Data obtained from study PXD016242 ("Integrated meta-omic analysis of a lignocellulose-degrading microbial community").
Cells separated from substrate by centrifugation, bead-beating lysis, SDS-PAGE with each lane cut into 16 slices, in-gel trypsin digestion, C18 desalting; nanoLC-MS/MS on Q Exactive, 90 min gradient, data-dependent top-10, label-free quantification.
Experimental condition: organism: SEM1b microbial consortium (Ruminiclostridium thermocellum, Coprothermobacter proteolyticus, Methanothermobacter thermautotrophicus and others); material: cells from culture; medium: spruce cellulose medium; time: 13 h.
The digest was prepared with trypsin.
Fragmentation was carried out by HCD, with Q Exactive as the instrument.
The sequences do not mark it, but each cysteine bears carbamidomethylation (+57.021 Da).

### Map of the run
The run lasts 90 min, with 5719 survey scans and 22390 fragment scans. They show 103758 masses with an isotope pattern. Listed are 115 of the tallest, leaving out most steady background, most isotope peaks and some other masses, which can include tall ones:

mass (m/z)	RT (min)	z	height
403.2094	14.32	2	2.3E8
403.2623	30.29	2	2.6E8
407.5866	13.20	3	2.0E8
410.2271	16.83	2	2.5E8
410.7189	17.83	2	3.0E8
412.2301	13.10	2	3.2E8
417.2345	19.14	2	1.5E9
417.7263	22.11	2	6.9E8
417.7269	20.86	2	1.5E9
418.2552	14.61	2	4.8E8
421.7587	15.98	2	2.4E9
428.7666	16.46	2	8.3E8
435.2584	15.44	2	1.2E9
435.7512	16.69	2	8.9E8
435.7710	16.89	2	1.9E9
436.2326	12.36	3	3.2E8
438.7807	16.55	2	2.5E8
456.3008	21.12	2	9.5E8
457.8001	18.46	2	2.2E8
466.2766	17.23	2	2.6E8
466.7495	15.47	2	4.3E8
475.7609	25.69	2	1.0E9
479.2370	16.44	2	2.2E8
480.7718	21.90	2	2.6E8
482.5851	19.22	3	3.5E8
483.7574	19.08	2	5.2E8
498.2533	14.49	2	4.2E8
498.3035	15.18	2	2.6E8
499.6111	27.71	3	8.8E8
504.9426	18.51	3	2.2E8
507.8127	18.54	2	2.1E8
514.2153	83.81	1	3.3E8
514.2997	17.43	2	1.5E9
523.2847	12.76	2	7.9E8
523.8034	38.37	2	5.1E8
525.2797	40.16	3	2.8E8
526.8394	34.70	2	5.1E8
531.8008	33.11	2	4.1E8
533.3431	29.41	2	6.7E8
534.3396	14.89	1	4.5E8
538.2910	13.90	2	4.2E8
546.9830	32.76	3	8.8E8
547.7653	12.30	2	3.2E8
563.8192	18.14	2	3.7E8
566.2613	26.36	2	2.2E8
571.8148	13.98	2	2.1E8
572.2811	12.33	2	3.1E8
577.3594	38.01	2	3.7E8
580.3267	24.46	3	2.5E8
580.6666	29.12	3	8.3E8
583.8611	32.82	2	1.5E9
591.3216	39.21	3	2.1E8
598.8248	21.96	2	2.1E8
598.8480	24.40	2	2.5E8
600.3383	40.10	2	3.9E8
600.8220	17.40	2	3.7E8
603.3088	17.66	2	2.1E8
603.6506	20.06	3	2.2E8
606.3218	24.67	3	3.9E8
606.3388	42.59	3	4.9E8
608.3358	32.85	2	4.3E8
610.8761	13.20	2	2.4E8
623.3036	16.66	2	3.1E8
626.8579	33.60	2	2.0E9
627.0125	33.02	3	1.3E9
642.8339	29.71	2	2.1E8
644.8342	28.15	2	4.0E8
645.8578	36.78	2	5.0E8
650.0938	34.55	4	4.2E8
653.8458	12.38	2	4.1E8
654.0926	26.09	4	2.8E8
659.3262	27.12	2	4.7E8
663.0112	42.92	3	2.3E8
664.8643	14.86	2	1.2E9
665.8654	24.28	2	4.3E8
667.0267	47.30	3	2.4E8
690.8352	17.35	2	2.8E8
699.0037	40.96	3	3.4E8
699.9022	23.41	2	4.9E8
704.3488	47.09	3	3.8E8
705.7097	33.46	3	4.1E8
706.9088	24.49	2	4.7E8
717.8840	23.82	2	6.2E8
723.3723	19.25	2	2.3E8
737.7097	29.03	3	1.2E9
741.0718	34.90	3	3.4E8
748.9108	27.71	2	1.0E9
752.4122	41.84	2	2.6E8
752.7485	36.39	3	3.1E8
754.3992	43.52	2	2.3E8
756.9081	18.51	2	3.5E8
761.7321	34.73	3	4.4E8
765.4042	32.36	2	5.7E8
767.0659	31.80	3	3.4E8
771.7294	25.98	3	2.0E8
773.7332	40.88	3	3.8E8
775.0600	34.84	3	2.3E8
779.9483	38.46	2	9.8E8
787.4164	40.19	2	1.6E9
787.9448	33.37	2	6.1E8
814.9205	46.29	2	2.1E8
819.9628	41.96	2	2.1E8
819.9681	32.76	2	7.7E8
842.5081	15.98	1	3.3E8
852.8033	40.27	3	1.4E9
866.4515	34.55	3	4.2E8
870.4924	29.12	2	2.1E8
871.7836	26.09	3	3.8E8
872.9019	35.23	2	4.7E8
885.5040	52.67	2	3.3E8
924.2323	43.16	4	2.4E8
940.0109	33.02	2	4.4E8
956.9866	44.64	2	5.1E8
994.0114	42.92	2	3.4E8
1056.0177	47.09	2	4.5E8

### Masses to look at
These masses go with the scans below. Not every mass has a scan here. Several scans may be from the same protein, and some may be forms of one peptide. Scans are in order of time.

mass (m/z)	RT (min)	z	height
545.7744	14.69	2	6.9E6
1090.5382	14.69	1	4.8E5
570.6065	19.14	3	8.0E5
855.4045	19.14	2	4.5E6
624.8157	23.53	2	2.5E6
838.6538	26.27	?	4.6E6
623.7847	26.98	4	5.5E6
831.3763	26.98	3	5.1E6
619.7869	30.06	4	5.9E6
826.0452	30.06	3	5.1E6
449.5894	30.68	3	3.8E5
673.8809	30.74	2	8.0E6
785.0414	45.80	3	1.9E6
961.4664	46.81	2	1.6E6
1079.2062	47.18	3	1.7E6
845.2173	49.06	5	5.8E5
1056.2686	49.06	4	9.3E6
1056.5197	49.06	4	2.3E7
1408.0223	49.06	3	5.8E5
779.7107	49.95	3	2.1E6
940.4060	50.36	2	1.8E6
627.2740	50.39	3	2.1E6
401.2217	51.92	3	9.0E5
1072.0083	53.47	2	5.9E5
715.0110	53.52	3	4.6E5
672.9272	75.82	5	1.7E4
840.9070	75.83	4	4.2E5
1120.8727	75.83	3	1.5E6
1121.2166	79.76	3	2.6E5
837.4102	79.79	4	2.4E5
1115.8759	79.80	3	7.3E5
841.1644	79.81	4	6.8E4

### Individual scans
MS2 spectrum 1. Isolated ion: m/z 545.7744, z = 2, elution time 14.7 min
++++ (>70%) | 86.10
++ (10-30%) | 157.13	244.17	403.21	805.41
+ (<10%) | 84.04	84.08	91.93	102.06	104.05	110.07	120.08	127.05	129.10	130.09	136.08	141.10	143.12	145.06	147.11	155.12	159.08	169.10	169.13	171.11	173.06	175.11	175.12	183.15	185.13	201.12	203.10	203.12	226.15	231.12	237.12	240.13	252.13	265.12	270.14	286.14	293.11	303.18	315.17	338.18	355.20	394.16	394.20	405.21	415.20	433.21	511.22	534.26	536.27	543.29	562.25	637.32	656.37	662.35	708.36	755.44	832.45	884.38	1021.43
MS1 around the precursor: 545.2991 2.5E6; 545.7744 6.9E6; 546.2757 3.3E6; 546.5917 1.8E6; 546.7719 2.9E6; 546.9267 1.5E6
Leading candidate: GDIPATYEPK
Match probability: 99%
Source protein: Copper amine oxidase-like domain-containing protein (Cthe_1524, A3DFM3, Acetivibrio thermocellus)
Assigned peaks: 86.10 imm(L/I), 244.17 y2, 805.41 y7, 403.21 y7^2, 708.36 y6, 637.32 y5, 141.10 int. PA-CO, 169.10 int. PA, 562.25 int. PATYE, 129.10 y1-H2O, 270.14 int. PAT, 355.20 y3-H2O, 84.08 imm(K-NH3), 394.20 y7-H2O^2, 252.13 int. PAT-H2O, 226.15 y2-H2O, 147.11 y1, 136.08 imm(Y), 173.06 b2, 130.09 y1-NH3, 84.04 imm(E-H2O), 265.12 int. TY, 536.27 y4, 433.21 int. PATY, 102.06 imm(E), 293.11 int. YE, 237.12 int. TY-CO, 286.14 b3, 145.06 a2, 394.16 int. TYE

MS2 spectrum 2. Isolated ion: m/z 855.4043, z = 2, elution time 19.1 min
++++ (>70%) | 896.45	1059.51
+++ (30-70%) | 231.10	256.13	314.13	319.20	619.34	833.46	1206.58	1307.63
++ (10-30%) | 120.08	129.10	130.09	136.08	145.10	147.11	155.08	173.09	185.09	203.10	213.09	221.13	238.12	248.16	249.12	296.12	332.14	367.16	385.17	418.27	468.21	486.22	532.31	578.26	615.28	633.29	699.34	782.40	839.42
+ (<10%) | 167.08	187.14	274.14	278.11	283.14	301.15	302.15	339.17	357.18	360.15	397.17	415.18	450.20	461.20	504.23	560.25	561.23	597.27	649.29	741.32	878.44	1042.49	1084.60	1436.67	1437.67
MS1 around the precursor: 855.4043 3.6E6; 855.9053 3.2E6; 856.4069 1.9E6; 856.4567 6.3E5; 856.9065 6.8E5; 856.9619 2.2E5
Leading candidate: ATTETFYGGYSNVATK
Match probability: 99%
Source protein: Copper amine oxidase-like domain-containing protein (Cthe_1524, A3DFM3, Acetivibrio thermocellus)
Assigned peaks: 896.45 y9, 1059.51 y10, 256.13 b3-H2O, 319.20 y3, 314.13 int. TTE-H2O, 1206.58 y11, 231.10 int. TE, 619.34 y6, 1307.63 y12, 839.42 y8, 332.14 int. TTE, 248.16 y2, 213.09 int. TE-H2O, 136.08 imm(Y), 203.10 int. TT, 173.09 b2, 185.09 int. TT-H2O, 418.27 y4, 385.17 b4-H2O, 532.31 y5, 147.11 y1, 486.22 b5-H2O, 129.10 y1-H2O, 155.08 b2-H2O, 120.08 imm(F), 221.13 int. TF-CO, 249.12 int. TF, 782.40 y7, 145.10 a2, 633.29 b6-H2O, 130.09 y1-NH3, 878.44 y9-H2O, 1437.67 y13 iso1, 278.11 int. YGG, 1436.67 y13, 504.23 b5, 301.15 int. SNV, 274.14 b3, 1042.49 y10-NH3

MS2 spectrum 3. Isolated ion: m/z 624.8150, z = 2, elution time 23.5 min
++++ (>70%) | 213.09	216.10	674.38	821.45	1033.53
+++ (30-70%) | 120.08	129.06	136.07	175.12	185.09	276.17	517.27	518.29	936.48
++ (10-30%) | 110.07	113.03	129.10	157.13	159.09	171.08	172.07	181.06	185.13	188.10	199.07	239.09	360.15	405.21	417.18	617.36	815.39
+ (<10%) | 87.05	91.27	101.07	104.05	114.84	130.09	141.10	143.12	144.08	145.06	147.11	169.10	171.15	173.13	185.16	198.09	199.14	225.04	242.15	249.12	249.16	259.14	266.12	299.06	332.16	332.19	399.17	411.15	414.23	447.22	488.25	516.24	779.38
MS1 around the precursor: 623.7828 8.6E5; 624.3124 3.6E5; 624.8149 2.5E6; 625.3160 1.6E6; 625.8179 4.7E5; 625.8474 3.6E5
Leading candidate: TNPDFGVLETR
Match probability: 99%
Source protein: DNA polymerase III subunit delta' (Cthe_2105, A3DH83, Acetivibrio thermocellus)
Assigned peaks: 1033.53 y9, 821.45 y7, 213.09 int. PD, 674.38 y6, 216.10 b2, 276.17 y2, 936.48 y8, 120.08 imm(F), 518.29 y4, 517.27 y9^2, 185.09 int. PD-CO, 175.12 y1, 199.07 b2-NH3, 405.21 y3, 360.15 int. PDF, 188.10 a2, 617.36 y5, 417.18 int. PDFG, 87.05 imm(N), 411.15 b4-NH3, 198.09 b2-H2O, 516.24 int. PDFGV, 259.14 y2-NH3

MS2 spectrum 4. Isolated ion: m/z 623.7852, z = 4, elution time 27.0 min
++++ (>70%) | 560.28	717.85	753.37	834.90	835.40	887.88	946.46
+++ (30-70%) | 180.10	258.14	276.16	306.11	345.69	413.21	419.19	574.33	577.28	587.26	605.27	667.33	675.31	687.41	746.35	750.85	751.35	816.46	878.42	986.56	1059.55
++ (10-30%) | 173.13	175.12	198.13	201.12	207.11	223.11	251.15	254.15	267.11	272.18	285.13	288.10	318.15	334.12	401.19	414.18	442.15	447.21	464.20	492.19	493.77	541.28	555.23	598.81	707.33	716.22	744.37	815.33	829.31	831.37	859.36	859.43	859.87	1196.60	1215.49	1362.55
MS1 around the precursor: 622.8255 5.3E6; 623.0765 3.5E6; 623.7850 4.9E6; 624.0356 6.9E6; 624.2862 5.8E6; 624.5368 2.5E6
Leading candidate: IGTM(+15.99)WLGGCSGCHLSIADFHEK
Match probability: 99%
Source protein: F420-non-reducing hydrogenase subunit G (mvhG, Q50782, Methanothermobacter thermautotrophicus)
Assigned peaks: 887.88 y16^2, 560.28 y4, 946.46 y8, 605.27 b5, 746.35 y6, 413.21 y3, 751.35 y13^2 iso1, 577.28 a5, 750.85 y13^2, 675.31 y5, 1059.55 y9, 419.19 b4, 587.26 b5-H2O, 258.14 y2-H2O, 306.11 int. GTM(+15.99), 276.16 y2, 707.33 y12^2, 492.19 int. GTM(+15.99)W, 541.28 b5-CH4SO, 1196.60 y10, 254.15 b3-H2O, 207.11 y3^2, 401.19 b4-H2O, 859.43 y7, 288.10 int. GTM(+15.99)-H2O, 447.21 int. M(+15.99)WL, 442.15 int. SGCH, 598.81 y10^2, 414.18 int. FHE

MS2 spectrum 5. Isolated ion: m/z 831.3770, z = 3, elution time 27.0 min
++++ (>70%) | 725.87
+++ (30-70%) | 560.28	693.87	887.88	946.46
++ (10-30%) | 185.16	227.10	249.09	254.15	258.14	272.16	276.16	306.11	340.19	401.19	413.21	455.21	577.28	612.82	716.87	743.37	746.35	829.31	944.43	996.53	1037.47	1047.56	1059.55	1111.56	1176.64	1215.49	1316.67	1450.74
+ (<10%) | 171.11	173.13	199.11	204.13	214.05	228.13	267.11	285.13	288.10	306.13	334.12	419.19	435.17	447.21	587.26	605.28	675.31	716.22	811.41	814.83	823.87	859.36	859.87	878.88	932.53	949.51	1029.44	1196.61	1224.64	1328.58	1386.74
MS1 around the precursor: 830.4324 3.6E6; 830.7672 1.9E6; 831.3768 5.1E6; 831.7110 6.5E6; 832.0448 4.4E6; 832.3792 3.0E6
Same neutral mass as scan 4, in a different charge state and at about the same time. The peaks in common include that scan's y3, y4, y5, y6, y8, y9, y10 and y16^2.
Leading candidate: IGTM(+15.99)WLGGCSGCHLSIADFHEK
Match probability: 99%
Source protein: F420-non-reducing hydrogenase subunit G (mvhG, Q50782, Methanothermobacter thermautotrophicus)
Assigned peaks: 887.88 y16^2, 560.28 y4, 946.46 y8, 944.43 y17^2, 413.21 y3, 1037.47 y18^2, 1059.55 y9, 746.35 y6, 258.14 y2-H2O, 306.11 int. GTM(+15.99), 254.15 b3-H2O, 272.16 b3, 276.16 y2, 577.28 a5, 401.19 b4-H2O, 419.19 b4, 228.13 int. LGG, 1196.61 y10, 447.21 int. M(+15.99)WL, 605.28 b5, 675.31 y5, 171.11 b2, 288.10 int. GTM(+15.99)-H2O, 587.26 b5-H2O, 878.88 y16-H2O^2, 435.17 int. TM(+15.99)W

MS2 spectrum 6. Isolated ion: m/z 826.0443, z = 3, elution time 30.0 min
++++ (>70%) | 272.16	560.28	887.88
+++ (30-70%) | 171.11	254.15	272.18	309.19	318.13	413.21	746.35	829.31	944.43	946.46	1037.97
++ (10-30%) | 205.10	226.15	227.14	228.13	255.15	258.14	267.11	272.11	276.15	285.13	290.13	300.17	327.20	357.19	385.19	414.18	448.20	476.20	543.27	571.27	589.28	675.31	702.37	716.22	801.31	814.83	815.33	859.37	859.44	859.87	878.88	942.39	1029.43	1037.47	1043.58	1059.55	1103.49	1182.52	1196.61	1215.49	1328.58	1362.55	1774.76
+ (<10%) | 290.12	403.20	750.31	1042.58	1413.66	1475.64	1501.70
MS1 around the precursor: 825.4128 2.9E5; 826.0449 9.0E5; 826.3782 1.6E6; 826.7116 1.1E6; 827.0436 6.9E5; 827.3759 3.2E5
Compared with scan 5, this peptide measures about 16.00 Da lighter. The peaks in common include scan 5's y5, y6, y8, y9, y10, y16^2, y17^2 and y18^2. Moved by the same mass: scan 5's b4 to 403.20, b5 to 589.28.
Leading candidate: IGTMWLGGCSGCHLSIADFHEK
Match probability: 99%
Source protein: F420-non-reducing hydrogenase subunit G (mvhG, Q50782, Methanothermobacter thermautotrophicus)
Assigned peaks: 887.88 y16^2, 272.16 b3, 560.28 y4, 944.43 y17^2, 946.46 y8, 413.21 y3, 1037.97 y18^2 iso1, 254.15 b3-H2O, 746.35 y6, 318.13 int. MW, 171.11 b2, 272.18 int. WL-CO, 1059.55 y9, 1037.47 y18^2, 258.14 y2-H2O, 276.15 y2, 272.11 int. GTM-H2O, 290.13 int. MW-CO, 589.28 b5, 571.27 b5-H2O, 285.13 int. FH, 1196.61 y10, 859.87 y15^2 iso1, 675.31 y5, 267.11 int. HE, 476.20 int. GTMW, 859.44 y7, 300.17 int. WL, 859.37 y15^2, 414.18 int. FHE, 878.88 y16-H2O^2, 385.19 b4-H2O, 357.19 int. WLG, 1774.76 y16, 702.37 b6, 228.13 int. LGG, 1413.66 y12, 290.12 int. GTM, 403.20 b4

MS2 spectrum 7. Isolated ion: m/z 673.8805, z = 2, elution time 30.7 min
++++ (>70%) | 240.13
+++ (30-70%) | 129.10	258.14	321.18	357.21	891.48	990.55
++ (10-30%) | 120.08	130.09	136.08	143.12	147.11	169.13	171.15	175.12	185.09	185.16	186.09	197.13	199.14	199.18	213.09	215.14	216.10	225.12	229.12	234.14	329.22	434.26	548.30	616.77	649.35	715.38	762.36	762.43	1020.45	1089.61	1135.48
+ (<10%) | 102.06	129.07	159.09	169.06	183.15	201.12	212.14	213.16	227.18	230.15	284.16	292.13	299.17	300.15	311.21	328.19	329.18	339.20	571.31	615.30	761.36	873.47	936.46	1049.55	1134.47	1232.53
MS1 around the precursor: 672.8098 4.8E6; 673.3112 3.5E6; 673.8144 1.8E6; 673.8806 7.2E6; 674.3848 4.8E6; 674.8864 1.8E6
Leading candidate: GSIVVELTNISSK
Match probability: 99%
Source protein: Copper amine oxidase-like domain-containing protein (Cthe_1524, A3DFM3, Acetivibrio thermocellus)
Assigned peaks: 240.13 b3-H2O, 990.55 y9, 258.14 b3, 891.48 y8, 321.18 y3, 129.10 y1-H2O, 357.21 b4, 649.35 y6, 215.14 int. LT, 147.11 y1, 762.43 y7, 234.14 y2, 171.15 int. VV-CO, 197.13 int. LT-H2O, 329.22 a4, 1089.61 y10, 548.30 y5, 185.16 int. IV-CO, 216.10 int. TN, 434.26 y4, 130.09 y1-NH3, 199.14 int. VV, 229.12 int. VE, 201.12 int. SI, 339.20 b4-H2O, 329.18 int. LTN, 102.06 imm(E), 213.16 int. IV, 230.15 a3, 328.19 int. VVE, 873.47 y8-H2O

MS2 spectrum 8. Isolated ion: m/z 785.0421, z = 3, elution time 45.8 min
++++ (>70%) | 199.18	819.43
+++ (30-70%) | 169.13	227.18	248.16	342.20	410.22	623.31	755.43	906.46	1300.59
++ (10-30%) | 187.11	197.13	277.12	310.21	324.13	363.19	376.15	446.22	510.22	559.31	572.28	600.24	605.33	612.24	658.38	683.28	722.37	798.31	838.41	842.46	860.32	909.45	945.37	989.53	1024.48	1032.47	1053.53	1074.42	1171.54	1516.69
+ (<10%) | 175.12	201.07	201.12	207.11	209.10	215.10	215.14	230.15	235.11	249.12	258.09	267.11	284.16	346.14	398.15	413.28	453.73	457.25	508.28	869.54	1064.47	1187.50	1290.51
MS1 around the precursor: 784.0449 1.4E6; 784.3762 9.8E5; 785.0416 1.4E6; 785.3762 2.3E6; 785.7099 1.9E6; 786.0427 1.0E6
Leading candidate: IIDVMEHADFEFSPVLM(+15.99)DTK
Match probability: 50%
Lower-ranked matches: LLDVMEHADFEFSPVLM(+15.99)DTK (prob. 50%)
Source protein: F420-non-reducing hydrogenase subunit G (mvhG, Q50782, Methanothermobacter thermautotrophicus)
Assigned peaks (first sequence): 199.18 a2, 819.43 y7, 755.43 y7-CH4SO, 248.16 y2, 1300.59 b11, 623.31 y5, 342.20 b3, 410.22 y7^2, 227.18 b2, 169.13 int. PV-CO, 906.46 y8, 559.31 y5-CH4SO, 1024.48 b9, 510.22 y4, 197.13 int. PV, 572.28 int. PVLM(+15.99)D, 842.46 y8-CH4SO, 446.22 b8-H2O^2, 722.37 y6, 1171.54 b10, 1053.53 y9, 363.19 y3, 909.45 b8, 324.13 int. HAD, 989.53 y9-CH4SO, 376.15 int. LM(+15.99)D, 658.38 y6-CH4SO, 187.11 int. DV-CO, 838.41 b7, 1516.69 b13-H2O, 277.12 int. FE, 310.21 int. PVL, 235.11 int. FS, 207.11 int. FS-CO, 249.12 int. FE-CO, 284.16 int. SPV, 215.10 int. DV, 267.11 int. EH, 209.10 int. HA, 398.15 int. MEH, 346.14 int. DVM, 453.73 y8^2, 457.25 int. PVLM(+15.99), 230.15 y2-H2O

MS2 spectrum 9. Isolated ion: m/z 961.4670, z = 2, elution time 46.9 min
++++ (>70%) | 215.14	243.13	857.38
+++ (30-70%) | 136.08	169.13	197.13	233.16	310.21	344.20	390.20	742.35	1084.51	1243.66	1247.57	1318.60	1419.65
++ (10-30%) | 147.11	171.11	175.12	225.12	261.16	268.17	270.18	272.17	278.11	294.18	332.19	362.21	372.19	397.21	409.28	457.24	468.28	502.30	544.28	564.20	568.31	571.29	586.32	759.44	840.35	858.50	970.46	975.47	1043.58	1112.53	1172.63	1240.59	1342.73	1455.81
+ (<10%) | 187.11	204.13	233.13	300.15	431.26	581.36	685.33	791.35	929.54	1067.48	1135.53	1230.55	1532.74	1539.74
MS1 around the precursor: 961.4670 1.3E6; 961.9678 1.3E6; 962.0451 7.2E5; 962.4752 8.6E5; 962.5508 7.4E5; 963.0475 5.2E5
Leading candidate: EIFLTAYNIN(+0.98)GNNYFK
Match probability: 99%
Source protein: Copper amine oxidase-like domain-containing protein (Cthe_1524, A3DFM3, Acetivibrio thermocellus)
Assigned peaks: 215.14 a2, 243.13 b2, 857.38 y7, 742.35 y6, 390.20 b3, 1247.57 y10, 1419.65 y12, 1084.51 y9, 233.16 int. IF-CO, 136.08 imm(Y), 1318.60 y11, 372.19 b3-H2O, 970.46 y8, 261.16 int. IF, 294.18 y2, 362.21 a3, 840.35 y7-NH3, 147.11 y1, 225.12 b2-H2O, 571.29 y4, 278.11 int. YN, 457.24 y3, 586.32 b5-H2O, 685.33 y5, 1532.74 y13, 1067.48 y9-NH3, 1230.55 y10-NH3

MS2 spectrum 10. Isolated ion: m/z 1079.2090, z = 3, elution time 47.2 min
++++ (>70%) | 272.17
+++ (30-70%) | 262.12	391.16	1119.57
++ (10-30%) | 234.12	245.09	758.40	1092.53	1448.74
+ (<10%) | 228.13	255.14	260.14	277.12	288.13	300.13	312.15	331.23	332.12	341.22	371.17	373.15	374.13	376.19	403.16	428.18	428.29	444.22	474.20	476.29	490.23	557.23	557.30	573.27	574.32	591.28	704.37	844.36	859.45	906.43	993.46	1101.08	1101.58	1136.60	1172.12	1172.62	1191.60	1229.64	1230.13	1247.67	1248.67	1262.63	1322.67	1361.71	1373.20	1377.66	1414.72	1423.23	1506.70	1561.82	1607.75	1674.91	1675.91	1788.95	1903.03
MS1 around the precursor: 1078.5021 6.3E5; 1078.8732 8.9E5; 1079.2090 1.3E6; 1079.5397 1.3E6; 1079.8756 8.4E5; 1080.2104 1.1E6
Leading candidate: NFEVTWDAANNAINLISNKPYTPSGGELAK with an M+1 precursor
Match probability: 99%
Source protein: Copper amine oxidase-like domain-containing protein (Cthe_1524, A3DFM3, Acetivibrio thermocellus)
Assigned peaks: 391.16 b3, 262.12 b2, 1119.57 y11, 758.40 y8, 234.12 a2, 1448.74 y14, 245.09 b2-NH3, 1230.13 y24^2 iso1, 1172.62 y23^2 iso1, 1788.95 y17, 1101.58 y21^2 iso1, 490.23 b4, 374.13 b3-NH3, 859.45 y9, 1322.67 y25^2, 1561.82 y15, 1373.20 y26^2, 1229.64 y24^2, 341.22 int. INL, 373.15 b3-H2O, 277.12 int. FE, 1172.12 y23^2, 573.27 b5-H2O, 1248.67 y12 iso1, 1247.67 y12, 331.23 y3, 403.16 int. TWD, 591.28 b5, 574.32 y6, 1136.60 y22^2, 300.13 int. ANN, 228.13 int. IN, 474.20 int. TWDA, 1675.91 y16 iso1, 1101.08 y21^2, 428.18 int. PSGGE, 376.19 int. FEV, 1674.91 y16, 1361.71 y13, 288.13 int. TW, 371.17 int. AANN, 260.14 int. TW-CO

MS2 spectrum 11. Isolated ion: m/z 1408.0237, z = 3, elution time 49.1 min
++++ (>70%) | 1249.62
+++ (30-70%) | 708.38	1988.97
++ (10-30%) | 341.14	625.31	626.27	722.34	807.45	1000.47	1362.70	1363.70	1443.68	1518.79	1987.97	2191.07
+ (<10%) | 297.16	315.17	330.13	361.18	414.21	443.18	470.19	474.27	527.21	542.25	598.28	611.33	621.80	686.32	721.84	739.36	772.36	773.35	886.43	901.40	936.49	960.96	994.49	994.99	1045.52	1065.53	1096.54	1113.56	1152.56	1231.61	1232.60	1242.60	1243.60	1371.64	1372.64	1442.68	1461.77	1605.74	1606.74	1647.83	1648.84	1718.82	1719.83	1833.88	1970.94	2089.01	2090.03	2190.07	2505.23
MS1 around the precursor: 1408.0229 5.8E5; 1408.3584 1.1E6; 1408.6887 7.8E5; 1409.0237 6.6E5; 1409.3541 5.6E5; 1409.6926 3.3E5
Leading candidate: NLWDKDEVIEEAYINSITTPNEEGVIPSEEVPHLEGR
Match probability: 99%
Source protein: a variant or close relative of F420-non-reducing hydrogenase subunit G (mvhG, Q50782, Methanothermobacter thermautotrophicus)
Assigned peaks: 1249.62 y11, 708.38 y6, 1988.97 y35-H2O^2, 1987.97 y18, 1363.70 y12 iso1, 1362.70 y12, 2191.07 y20 iso1, 1518.79 y14, 625.31 y11^2, 1000.47 b8, 722.34 b12^2 iso1, 807.45 y7, 341.14 int. PNE, 626.27 int. PNEEGV, 1443.68 b12 iso1, 994.99 y18^2 iso1, 1113.56 b9, 470.19 int. PNEE, 361.18 y3, 414.21 b3, 1606.74 b13 iso1, 1719.83 b14 iso1, 1442.68 b12, 901.40 b7, 1605.74 b13, 2190.07 y20, 443.18 int. PSEE, 686.32 b11^2, 721.84 b12^2, 936.49 y8, 1648.84 y15 iso1, 2090.03 y19 iso1, 1152.56 y10, 994.49 y18^2, 474.27 y4, 1718.82 b14, 772.36 b6, 1372.64 b24-NH3^2, 542.25 int. PSEEV, 1647.83 y15, 297.16 int. INS-H2O, 527.21 int. PNEEG, 1243.60 y23-H2O^2, 1232.60 y11-NH3, 1242.60 b10, 2089.01 y19, 611.33 y5, 1461.77 y13, 315.17 int. INS, 1065.53 y9, 1371.64 b11, 330.13 int. EEA, 1231.61 y11-H2O, 1970.94 y18-NH3, 621.80 b10^2

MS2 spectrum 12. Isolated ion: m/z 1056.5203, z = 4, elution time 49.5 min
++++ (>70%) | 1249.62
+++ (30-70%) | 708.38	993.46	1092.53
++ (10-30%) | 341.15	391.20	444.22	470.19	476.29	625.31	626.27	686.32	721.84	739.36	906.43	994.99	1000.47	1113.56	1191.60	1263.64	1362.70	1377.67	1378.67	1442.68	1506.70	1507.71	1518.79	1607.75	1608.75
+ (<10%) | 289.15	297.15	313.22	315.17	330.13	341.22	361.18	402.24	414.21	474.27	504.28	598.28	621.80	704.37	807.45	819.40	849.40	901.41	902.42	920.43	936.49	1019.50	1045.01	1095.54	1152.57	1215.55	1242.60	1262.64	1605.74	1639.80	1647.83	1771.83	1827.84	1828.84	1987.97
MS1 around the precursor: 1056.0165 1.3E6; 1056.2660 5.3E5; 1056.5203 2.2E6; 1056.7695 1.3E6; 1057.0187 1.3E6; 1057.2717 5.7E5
Leading candidate: NLWDKDEVIEEAYINSITTPNEEGVIPSEEVPHLEGR with an M+1 precursor
Match probability: 95%
Source protein: a variant or close relative of F420-non-reducing hydrogenase subunit G (mvhG, Q50782, Methanothermobacter thermautotrophicus)
Assigned peaks: 1249.62 y11, 708.38 y6, 1362.70 y12, 686.32 b11^2, 1000.47 b8, 721.84 b12^2, 1113.56 b9, 341.15 int. PNE, 626.27 int. PNEEGV, 391.20 int. YIN, 625.31 y11^2, 1518.79 y14, 1442.68 b12, 470.19 int. PNEE, 1095.54 y20^2, 621.80 b10^2, 1987.97 y18, 1152.57 y10, 361.18 y3, 1605.74 b13, 807.45 y7, 901.41 b7, 414.21 b3, 315.17 int. INS, 330.13 int. EEA, 1242.60 b10, 1647.83 y15, 297.15 int. INS-H2O, 1045.01 y19^2, 936.49 y8, 474.27 y4

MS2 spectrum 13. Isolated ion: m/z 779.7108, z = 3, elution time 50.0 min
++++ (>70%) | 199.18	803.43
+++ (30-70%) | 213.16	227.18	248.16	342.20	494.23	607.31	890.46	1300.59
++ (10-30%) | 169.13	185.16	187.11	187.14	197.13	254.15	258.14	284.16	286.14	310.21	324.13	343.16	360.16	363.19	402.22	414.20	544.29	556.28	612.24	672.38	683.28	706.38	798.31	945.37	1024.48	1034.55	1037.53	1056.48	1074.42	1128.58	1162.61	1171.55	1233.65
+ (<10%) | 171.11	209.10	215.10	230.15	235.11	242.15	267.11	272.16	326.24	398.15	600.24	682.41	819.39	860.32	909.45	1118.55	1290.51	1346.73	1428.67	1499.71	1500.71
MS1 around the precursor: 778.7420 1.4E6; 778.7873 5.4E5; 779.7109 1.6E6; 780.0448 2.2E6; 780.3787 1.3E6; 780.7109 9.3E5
Leading candidate: IIDVMEHADFEFSPVLMDTK
Match probability: 50%
Lower-ranked matches: LLDVMEHADFEFSPVLMDTK (prob. 50%)
Source protein: F420-non-reducing hydrogenase subunit G (mvhG, Q50782, Methanothermobacter thermautotrophicus)
Assigned peaks (first sequence): 199.18 a2, 803.43 y7, 248.16 y2, 607.31 y5, 213.16 int. VL, 494.23 y4, 227.18 b2, 342.20 b3, 890.46 y8, 1300.59 b11, 169.13 int. PV-CO, 363.19 y3, 185.16 int. VL-CO, 197.13 int. PV, 556.28 int. PVLMD, 310.21 int. PVL, 1024.48 b9, 402.22 y7^2, 1037.53 y9, 706.38 y6, 1171.55 b10, 284.16 int. SPV, 324.13 int. HAD, 187.11 int. DV-CO, 360.16 int. VME, 209.10 int. HA, 230.15 y2-H2O, 1428.67 y12, 1500.71 y13 iso1, 215.10 int. DV, 235.11 int. FS, 909.45 b8, 1499.71 y13, 267.11 int. EH, 398.15 int. MEH

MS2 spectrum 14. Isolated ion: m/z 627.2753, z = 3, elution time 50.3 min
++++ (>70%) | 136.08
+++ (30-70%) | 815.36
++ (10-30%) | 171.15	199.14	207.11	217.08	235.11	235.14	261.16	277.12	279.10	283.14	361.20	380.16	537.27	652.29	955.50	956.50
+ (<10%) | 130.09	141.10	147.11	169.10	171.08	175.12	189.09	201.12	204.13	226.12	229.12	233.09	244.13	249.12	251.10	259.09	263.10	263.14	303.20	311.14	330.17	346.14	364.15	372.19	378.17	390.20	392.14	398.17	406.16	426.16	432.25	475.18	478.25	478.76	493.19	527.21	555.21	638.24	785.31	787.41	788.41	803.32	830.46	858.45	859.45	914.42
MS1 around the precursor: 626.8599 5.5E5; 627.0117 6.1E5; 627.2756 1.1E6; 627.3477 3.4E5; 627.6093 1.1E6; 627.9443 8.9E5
Leading candidate: FYSFEEYVYDFENK
Match probability: 99%
Source protein: Copper amine oxidase-like domain-containing protein (Cthe_1524, A3DFM3, Acetivibrio thermocellus)
Assigned peaks: 136.08 imm(Y), 815.36 y6, 261.16 y2, 537.27 y4, 652.29 y5, 283.14 a2, 235.11 int. SF, 277.12 int. FE, 207.11 int. SF-CO, 279.10 int. YD, 380.16 b3-H2O, 235.14 int. YV-CO, 311.14 b2, 147.11 y1, 914.42 y7, 259.09 int. EE, 372.19 y3-H2O, 406.16 int. FEE, 249.12 int. FE-CO, 244.13 y2-NH3, 390.20 y3, 251.10 int. YS, 263.10 int. DF, 364.15 int. SFE, 803.32 b6, 398.17 b3, 392.14 int. DFE, 493.19 int. SFEE, 130.09 y1-NH3, 426.16 int. YDF, 785.31 b6-H2O, 378.17 int. VYD, 233.09 int. YS-H2O, 346.14 int. SFE-H2O, 555.21 int. YDFE, 263.14 int. YV, 527.21 int. YSFE

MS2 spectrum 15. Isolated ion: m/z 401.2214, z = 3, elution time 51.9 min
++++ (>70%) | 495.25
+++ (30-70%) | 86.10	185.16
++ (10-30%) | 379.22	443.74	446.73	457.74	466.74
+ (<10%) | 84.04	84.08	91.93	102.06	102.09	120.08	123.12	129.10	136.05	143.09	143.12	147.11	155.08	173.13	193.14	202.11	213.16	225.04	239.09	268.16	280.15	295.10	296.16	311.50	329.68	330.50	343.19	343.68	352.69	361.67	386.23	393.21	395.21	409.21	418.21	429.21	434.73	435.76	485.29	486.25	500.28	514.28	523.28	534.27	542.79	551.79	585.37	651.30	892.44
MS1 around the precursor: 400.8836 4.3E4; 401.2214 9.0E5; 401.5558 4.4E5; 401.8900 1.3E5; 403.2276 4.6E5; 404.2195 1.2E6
Leading candidate: unassigned

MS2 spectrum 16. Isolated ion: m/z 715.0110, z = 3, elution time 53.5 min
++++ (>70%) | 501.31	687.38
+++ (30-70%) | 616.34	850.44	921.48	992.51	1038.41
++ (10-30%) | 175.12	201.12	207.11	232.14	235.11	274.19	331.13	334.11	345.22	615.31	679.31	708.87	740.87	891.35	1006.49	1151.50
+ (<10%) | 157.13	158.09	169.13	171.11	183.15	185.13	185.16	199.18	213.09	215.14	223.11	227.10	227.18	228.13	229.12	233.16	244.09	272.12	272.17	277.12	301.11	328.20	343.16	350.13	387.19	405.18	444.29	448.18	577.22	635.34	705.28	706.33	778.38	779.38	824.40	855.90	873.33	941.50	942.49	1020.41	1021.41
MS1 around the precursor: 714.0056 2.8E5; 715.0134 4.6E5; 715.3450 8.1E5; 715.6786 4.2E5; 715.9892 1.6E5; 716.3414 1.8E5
Leading candidate: AGGDFEQADFIAAYADGVIGR
Match probability: 99%
Source protein: DNA polymerase III subunit delta' (Cthe_2105, A3DH83, Acetivibrio thermocellus)
Assigned peaks: 501.31 y5, 687.38 y7, 616.34 y6, 850.44 y8, 921.48 y9, 1038.41 b10, 992.51 y10, 891.35 b9, 175.12 y1, 207.11 int. AY-CO, 345.22 y3, 235.11 int. AY, 232.14 y2, 1151.50 b11, 158.09 a3, 272.12 int. DGV, 301.11 b4, 1021.41 b10-H2O iso1, 1020.41 b10-H2O, 328.20 y3-NH3, 705.28 b7, 244.09 int. ADG, 444.29 y4, 277.12 int. FE, 350.13 int. YAD, 343.16 int. ADGV, 185.13 int. IA, 577.22 b6, 448.18 b5, 157.13 int. IA-CO, 405.18 int. FEQ, 873.33 b9-H2O, 171.11 int. IG

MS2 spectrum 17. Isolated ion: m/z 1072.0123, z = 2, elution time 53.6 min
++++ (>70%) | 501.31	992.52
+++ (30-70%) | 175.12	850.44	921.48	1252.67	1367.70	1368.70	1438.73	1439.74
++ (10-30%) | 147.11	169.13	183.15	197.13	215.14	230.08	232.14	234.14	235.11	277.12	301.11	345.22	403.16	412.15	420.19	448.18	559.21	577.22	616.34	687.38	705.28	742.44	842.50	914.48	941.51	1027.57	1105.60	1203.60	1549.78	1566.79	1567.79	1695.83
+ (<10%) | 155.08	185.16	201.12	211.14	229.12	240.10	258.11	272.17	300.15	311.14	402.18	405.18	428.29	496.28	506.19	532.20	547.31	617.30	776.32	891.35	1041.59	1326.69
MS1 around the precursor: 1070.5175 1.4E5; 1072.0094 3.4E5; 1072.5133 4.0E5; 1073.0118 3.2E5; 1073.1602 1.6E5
The same neutral mass as scan 16, at another charge and at about the same time. Recurring here: scan 16's y2, y3, y5, y6, y7, y8, y9 and y10.
Leading candidate: AGGDFEQADFIAAYADGVIGR
Match probability: 99%
Source protein: DNA polymerase III subunit delta' (Cthe_2105, A3DH83, Acetivibrio thermocellus)
Assigned peaks: 501.31 y5, 992.52 y10, 1439.74 y14 iso1, 1368.70 y13 iso1, 1438.73 y14, 921.48 y9, 850.44 y8, 1367.70 y13, 175.12 y1, 1252.67 y12, 1105.60 y11, 301.11 b4, 232.14 y2, 687.38 y7, 1567.79 y15 iso1, 345.22 y3, 1566.79 y15, 230.08 int. GGD, 448.18 b5, 616.34 y6, 277.12 int. FE, 577.22 b6, 420.19 a5, 1695.83 y16, 235.11 int. AY, 559.21 b6-H2O, 705.28 b7, 776.32 b8, 405.18 int. FEQ, 258.11 int. EQ, 240.10 int. EQ-H2O, 891.35 b9

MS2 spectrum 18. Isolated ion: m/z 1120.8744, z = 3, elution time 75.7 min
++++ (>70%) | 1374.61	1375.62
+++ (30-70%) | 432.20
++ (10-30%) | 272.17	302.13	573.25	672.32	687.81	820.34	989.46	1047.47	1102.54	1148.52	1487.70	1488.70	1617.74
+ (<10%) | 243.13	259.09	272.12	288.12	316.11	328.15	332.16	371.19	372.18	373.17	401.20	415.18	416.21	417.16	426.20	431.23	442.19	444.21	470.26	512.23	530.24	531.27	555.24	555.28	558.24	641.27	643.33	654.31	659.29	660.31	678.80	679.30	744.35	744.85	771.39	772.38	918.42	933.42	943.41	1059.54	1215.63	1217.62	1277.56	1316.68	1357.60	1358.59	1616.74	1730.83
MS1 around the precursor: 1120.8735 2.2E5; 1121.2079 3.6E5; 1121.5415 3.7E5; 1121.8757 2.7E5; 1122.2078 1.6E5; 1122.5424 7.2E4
Leading candidate: SDVAAEVVM(+15.99)ALLTGEEIELPETNLCEVCPR
Match probability: 99%
Source protein: a variant or close relative of F420-non-reducing hydrogenase subunit G (mvhG, Q50782, Methanothermobacter thermautotrophicus)
Assigned peaks: 1375.62 y11 iso1, 1374.61 y11, 432.20 y3, 820.34 y6, 573.25 b6, 687.81 y11^2, 272.17 y2, 672.32 b7, 989.46 b10, 302.13 b3, 1488.70 y12 iso1, 1148.52 y9, 1487.70 y12, 1047.47 y8, 1617.74 y13 iso1, 1102.54 b11, 1616.74 y13, 444.21 b5, 771.39 b8, 531.27 y4, 933.42 y7, 373.17 b4, 243.13 int. EI, 288.12 int. TGE, 555.28 int. PETNL, 316.11 int. GEE, 328.15 int. PET, 417.16 int. TGEE, 660.31 y5, 918.42 b9, 1215.63 b12, 1277.56 y10, 1358.59 y11-NH3 iso1, 259.09 int. EE, 555.24 b6-H2O, 371.19 int. VAAE, 1357.60 y11-NH3, 654.31 b7-H2O, 1316.68 b13, 431.23 int. VM(+15.99)AL, 442.19 int. PETN, 744.85 y12^2 iso1, 679.30 y11-NH3^2, 744.35 y12^2, 332.16 int. M(+15.99)AL, 401.20 int. LTGE, 372.18 int. EEI, 416.21 a5, 678.80 y11-H2O^2, 272.12 int. AAE, 415.18 y3-NH3, 426.20 b5-H2O

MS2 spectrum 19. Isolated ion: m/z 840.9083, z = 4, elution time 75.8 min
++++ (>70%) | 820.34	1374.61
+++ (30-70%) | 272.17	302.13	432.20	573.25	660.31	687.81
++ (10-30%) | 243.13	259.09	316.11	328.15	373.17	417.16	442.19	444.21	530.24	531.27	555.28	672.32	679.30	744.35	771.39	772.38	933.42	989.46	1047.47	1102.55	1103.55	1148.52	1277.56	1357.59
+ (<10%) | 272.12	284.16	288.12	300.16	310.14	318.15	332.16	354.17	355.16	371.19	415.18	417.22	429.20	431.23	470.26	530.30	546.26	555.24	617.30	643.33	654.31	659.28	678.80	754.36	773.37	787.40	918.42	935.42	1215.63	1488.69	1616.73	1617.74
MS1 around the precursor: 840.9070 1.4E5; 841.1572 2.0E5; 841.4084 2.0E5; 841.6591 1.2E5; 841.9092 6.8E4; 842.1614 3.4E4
The same neutral mass as scan 18, in a different charge state and at about the same time. The peaks in common include scan 18's y7, y8, y9, y10, y11, y11^2, y12^2 and y13.
Leading candidate: SDVAAEVVM(+15.99)ALLTGEEIELPETNLCEVCPR
Match probability: 99%
Source protein: a variant or close relative of F420-non-reducing hydrogenase subunit G (mvhG, Q50782, Methanothermobacter thermautotrophicus)
Assigned peaks: 1374.61 y11, 820.34 y6, 432.20 y3, 687.81 y11^2, 272.17 y2, 660.31 y5, 302.13 b3, 573.25 b6, 531.27 y4, 933.42 y7, 1148.52 y9, 989.46 b10, 373.17 b4, 672.32 b7, 1047.47 y8, 243.13 int. EI, 555.28 int. PETNL, 1103.55 b11 iso1, 1102.55 b11, 442.19 int. PETN, 1357.59 y11-NH3, 417.16 int. TGEE, 1277.56 y10, 444.21 b5, 316.11 int. GEE, 744.35 y12^2, 328.15 int. PET, 259.09 int. EE, 679.30 y11-H2O^2 iso1, 771.39 b8, 310.14 int. PET-H2O, 678.80 y11-H2O^2, 1617.74 y13 iso1, 918.42 b9, 415.18 y3-NH3, 300.16 int. AEV, 332.16 int. M(+15.99)AL, 1215.63 b12, 431.23 int. VM(+15.99)AL, 417.22 int. VVM(+15.99)A, 288.12 int. TGE, 272.12 int. AAE, 555.24 b6-H2O, 371.19 int. VAAE, 355.16 b4-H2O, 318.15 int. VM(+15.99)A, 1616.73 y13, 654.31 b7-H2O, 429.20 int. GEEI

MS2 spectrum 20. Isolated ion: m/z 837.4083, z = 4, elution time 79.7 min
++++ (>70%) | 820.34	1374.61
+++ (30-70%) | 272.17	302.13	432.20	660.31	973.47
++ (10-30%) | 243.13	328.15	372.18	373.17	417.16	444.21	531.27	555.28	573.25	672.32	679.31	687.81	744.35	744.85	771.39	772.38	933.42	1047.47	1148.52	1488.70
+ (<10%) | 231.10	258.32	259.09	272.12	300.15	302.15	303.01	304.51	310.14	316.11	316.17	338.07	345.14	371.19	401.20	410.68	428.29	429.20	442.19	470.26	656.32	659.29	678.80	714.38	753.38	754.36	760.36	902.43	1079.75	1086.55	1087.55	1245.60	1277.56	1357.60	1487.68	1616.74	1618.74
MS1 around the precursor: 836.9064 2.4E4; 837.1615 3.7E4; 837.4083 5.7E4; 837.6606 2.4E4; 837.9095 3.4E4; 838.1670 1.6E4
Leading candidate: SDVAAEVVMALLTGEEIELPETNLCEVCPR with an M+2 precursor
Match probability: 99%
Source protein: a variant or close relative of F420-non-reducing hydrogenase subunit G (mvhG, Q50782, Methanothermobacter thermautotrophicus)
Assigned peaks: 1374.61 y11, 820.34 y6, 432.20 y3, 272.17 y2, 302.13 b3, 660.31 y5, 973.47 b10, 1047.47 y8, 672.32 b7, 243.13 int. EI, 373.17 b4, 933.42 y7, 531.27 y4, 573.25 b6, 1148.52 y9, 687.81 y11^2, 771.39 b8, 744.85 y12^2 iso1, 555.28 int. PETNL, 328.15 int. PET, 372.18 int. EEI, 444.21 b5, 679.31 y11-H2O^2 iso1, 417.16 int. TGEE, 744.35 y12^2, 1487.68 y12, 1357.60 y11-NH3, 1086.55 b11, 429.20 int. GEEI, 410.68 y6^2, 316.11 int. GEE, 259.09 int. EE, 1616.74 y13, 442.19 int. PETN, 753.38 b8-H2O, 678.80 y11-H2O^2, 1277.56 y10, 371.19 int. VAAE, 300.15 int. AEV, 310.14 int. PET-H2O, 902.43 b9, 345.14 int. ETN, 231.10 int. ET, 401.20 int. LTGE, 316.17 int. MAL, 272.12 int. AAE

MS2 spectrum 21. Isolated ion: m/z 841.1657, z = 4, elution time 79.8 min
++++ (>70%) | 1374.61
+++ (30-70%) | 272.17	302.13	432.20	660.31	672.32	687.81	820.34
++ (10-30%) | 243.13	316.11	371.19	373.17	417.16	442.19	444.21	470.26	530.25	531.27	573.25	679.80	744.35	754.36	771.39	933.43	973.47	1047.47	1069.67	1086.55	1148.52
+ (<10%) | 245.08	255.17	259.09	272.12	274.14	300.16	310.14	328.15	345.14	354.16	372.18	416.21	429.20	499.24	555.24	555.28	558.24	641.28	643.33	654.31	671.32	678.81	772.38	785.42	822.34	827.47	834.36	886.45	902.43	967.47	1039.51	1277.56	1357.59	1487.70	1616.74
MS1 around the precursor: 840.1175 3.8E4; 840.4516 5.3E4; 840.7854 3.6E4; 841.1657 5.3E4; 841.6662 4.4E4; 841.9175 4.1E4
Leading candidate: SDVAAEVVM(+15.99)ALLTGEEIELPETNLCEVCPR with an M+1 precursor
Match probability: 90%
Source protein: a variant or close relative of F420-non-reducing hydrogenase subunit G (mvhG, Q50782, Methanothermobacter thermautotrophicus)
Assigned peaks: 1374.61 y11, 820.34 y6, 432.20 y3, 687.81 y11^2, 302.13 b3, 660.31 y5, 272.17 y2, 672.32 b7, 933.43 y7, 531.27 y4, 771.39 b8, 1047.47 y8, 373.17 b4, 573.25 b6, 1148.52 y9, 243.13 int. EI, 316.11 int. GEE, 444.21 b5, 417.16 int. TGEE, 442.19 int. PETN, 744.35 y12^2, 371.19 int. VAAE, 678.81 y11-H2O^2, 1487.70 y12, 328.15 int. PET, 555.24 b6-H2O, 1277.56 y10, 310.14 int. PET-H2O, 555.28 int. PETNL, 354.16 int. EEI-H2O, 345.14 int. ETN, 1616.74 y13, 259.09 int. EE, 300.16 int. AEV, 372.18 int. EEI, 654.31 b7-H2O, 416.21 a5, 1357.59 y11-NH3, 272.12 int. AAE, 429.20 int. GEEI, 274.14 a3

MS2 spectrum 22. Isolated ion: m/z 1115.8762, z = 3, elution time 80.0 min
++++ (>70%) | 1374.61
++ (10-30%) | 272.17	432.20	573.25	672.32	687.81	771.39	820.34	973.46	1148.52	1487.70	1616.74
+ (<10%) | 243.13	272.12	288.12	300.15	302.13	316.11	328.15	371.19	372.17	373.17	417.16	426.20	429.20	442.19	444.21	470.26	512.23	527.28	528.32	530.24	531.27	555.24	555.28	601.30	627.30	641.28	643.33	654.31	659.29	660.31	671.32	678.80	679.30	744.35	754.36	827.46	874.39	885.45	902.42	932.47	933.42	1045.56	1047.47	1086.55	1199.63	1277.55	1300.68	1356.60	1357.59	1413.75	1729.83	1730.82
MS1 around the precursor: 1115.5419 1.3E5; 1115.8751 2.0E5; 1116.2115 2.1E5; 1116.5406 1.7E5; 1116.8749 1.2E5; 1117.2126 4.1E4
Leading candidate: SDVAAEVVMALLTGEEIELPETNLCEVCPR with an M+1 precursor
Match probability: 99%
Source protein: a variant or close relative of F420-non-reducing hydrogenase subunit G (mvhG, Q50782, Methanothermobacter thermautotrophicus)
Assigned peaks: 1374.61 y11, 432.20 y3, 672.32 b7, 820.34 y6, 272.17 y2, 573.25 b6, 973.46 b10, 687.81 y11^2, 1487.70 y12, 771.39 b8, 1148.52 y9, 1616.74 y13, 1086.55 b11, 302.13 b3, 444.21 b5, 1047.47 y8, 373.17 b4, 902.42 b9, 933.42 y7, 371.19 int. VAAE, 328.15 int. PET, 531.27 y4, 417.16 int. TGEE, 243.13 int. EI, 288.12 int. TGE, 1730.82 y14 iso1, 1277.55 y10, 316.11 int. GEE, 555.28 int. PETNL, 660.31 y5, 744.35 y12^2, 654.31 b7-H2O, 1357.59 y11-NH3, 426.20 b5-H2O, 1199.63 b12, 442.19 int. PETN, 300.15 int. AEV, 555.24 b6-H2O, 1356.60 y11-H2O, 1300.68 b13, 272.12 int. AAE, 1729.83 y14, 429.20 int. GEEI, 372.17 int. EEI, 679.30 y11-NH3^2, 678.80 y11-H2O^2

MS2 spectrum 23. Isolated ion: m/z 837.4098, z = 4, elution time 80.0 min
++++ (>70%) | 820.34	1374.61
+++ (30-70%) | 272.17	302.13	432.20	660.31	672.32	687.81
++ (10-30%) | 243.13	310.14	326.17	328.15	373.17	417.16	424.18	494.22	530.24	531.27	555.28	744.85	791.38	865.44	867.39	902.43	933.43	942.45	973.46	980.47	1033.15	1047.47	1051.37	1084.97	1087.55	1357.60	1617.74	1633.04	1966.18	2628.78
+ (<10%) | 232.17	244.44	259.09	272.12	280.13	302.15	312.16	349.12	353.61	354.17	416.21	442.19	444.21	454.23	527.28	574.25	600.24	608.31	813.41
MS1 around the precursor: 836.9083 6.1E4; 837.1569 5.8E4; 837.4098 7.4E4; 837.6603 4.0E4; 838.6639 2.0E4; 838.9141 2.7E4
Leading candidate: SDVAAEVVMALLTGEEIELPETNLCEVCPR with an M+2 precursor
Match probability: 90%
Source protein: a variant or close relative of F420-non-reducing hydrogenase subunit G (mvhG, Q50782, Methanothermobacter thermautotrophicus)
Assigned peaks: 1374.61 y11, 820.34 y6, 432.20 y3, 272.17 y2, 302.13 b3, 687.81 y11^2, 660.31 y5, 672.32 b7, 531.27 y4, 1047.47 y8, 243.13 int. EI, 555.28 int. PETNL, 310.14 int. PET-H2O, 973.46 b10, 902.43 b9, 328.15 int. PET, 373.17 b4, 933.43 y7, 417.16 int. TGEE, 444.21 b5, 442.19 int. PETN, 272.12 int. AAE, 302.15 int. VMA, 416.21 a5, 259.09 int. EE

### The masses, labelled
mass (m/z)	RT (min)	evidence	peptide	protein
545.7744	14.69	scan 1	GDIPATYEPK	Copper amine oxidase-like domain-containing protein (A3DFM3)
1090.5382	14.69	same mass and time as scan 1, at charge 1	GDIPATYEPK	Copper amine oxidase-like domain-containing protein (A3DFM3)
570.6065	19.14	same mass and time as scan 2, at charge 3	ATTETFYGGYSNVATK	Copper amine oxidase-like domain-containing protein (A3DFM3)
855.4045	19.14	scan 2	ATTETFYGGYSNVATK	Copper amine oxidase-like domain-containing protein (A3DFM3)
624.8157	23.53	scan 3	TNPDFGVLETR	DNA polymerase III subunit delta' (A3DH83)
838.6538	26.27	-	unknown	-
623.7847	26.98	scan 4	IGTM(+15.99)WLGGCSGCHLSIADFHEK	mvhG
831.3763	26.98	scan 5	IGTM(+15.99)WLGGCSGCHLSIADFHEK	mvhG
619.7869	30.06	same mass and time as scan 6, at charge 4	IGTMWLGGCSGCHLSIADFHEK	mvhG
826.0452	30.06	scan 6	IGTMWLGGCSGCHLSIADFHEK	mvhG
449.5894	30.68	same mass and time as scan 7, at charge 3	GSIVVELTNISSK	Copper amine oxidase-like domain-containing protein (A3DFM3)
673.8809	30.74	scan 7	GSIVVELTNISSK	Copper amine oxidase-like domain-containing protein (A3DFM3)
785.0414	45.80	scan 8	IIDVMEHADFEFSPVLM(+15.99)DTK (I or L uncertain)	mvhG
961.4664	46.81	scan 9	EIFLTAYNIN(+0.98)GNNYFK	Copper amine oxidase-like domain-containing protein (A3DFM3)
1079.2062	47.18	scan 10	NFEVTWDAANNAINLISNKPYTPSGGELAK with an M+1 precursor	Copper amine oxidase-like domain-containing protein (A3DFM3)
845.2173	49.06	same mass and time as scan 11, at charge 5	NLWDKDEVIEEAYINSITTPNEEGVIPSEEVPHLEGR	a variant or close relative of mvhG
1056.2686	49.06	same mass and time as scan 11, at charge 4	NLWDKDEVIEEAYINSITTPNEEGVIPSEEVPHLEGR	a variant or close relative of mvhG
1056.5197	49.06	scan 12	NLWDKDEVIEEAYINSITTPNEEGVIPSEEVPHLEGR with an M+1 precursor	a variant or close relative of mvhG
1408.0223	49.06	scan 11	NLWDKDEVIEEAYINSITTPNEEGVIPSEEVPHLEGR	a variant or close relative of mvhG
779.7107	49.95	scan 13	IIDVMEHADFEFSPVLMDTK (I or L uncertain)	mvhG
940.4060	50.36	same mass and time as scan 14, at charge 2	FYSFEEYVYDFENK	Copper amine oxidase-like domain-containing protein (A3DFM3)
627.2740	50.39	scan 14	FYSFEEYVYDFENK	Copper amine oxidase-like domain-containing protein (A3DFM3)
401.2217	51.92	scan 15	unknown	-
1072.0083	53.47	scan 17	AGGDFEQADFIAAYADGVIGR	DNA polymerase III subunit delta' (A3DH83)
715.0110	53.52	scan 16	AGGDFEQADFIAAYADGVIGR	DNA polymerase III subunit delta' (A3DH83)
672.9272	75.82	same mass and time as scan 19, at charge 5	SDVAAEVVM(+15.99)ALLTGEEIELPETNLCEVCPR	a variant or close relative of mvhG
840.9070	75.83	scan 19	SDVAAEVVM(+15.99)ALLTGEEIELPETNLCEVCPR	a variant or close relative of mvhG
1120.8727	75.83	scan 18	SDVAAEVVM(+15.99)ALLTGEEIELPETNLCEVCPR	a variant or close relative of mvhG
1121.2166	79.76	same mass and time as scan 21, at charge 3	SDVAAEVVM(+15.99)ALLTGEEIELPETNLCEVCPR with an M+1 precursor	a variant or close relative of mvhG
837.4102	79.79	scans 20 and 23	SDVAAEVVMALLTGEEIELPETNLCEVCPR with an M+2 precursor	a variant or close relative of mvhG
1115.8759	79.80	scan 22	SDVAAEVVMALLTGEEIELPETNLCEVCPR with an M+1 precursor	a variant or close relative of mvhG
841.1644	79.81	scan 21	SDVAAEVVM(+15.99)ALLTGEEIELPETNLCEVCPR with an M+1 precursor	a variant or close relative of mvhG

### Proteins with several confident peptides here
- Scans 1, 2, 7, 9, 10 and 14: 6 peptides of Copper amine oxidase-like domain-containing protein (Cthe_1524, A3DFM3, Acetivibrio thermocellus). These scans cover residues 14-42, 119-142, 250-279 and 300-315 of its 346 residues.
- Scans 3, 16 and 17: 2 peptides of DNA polymerase III subunit delta' (Cthe_2105, A3DH83, Acetivibrio thermocellus). These scans cover residues 74-84 and 180-200 of its 329 residues.
- Scans 4, 5, 6, 8, 11, 12, 13, 18, 19, 20, 21, 22 and 23: 4 peptides of F420-non-reducing hydrogenase subunit G (mvhG, Q50782, Methanothermobacter thermautotrophicus) or of its close relatives.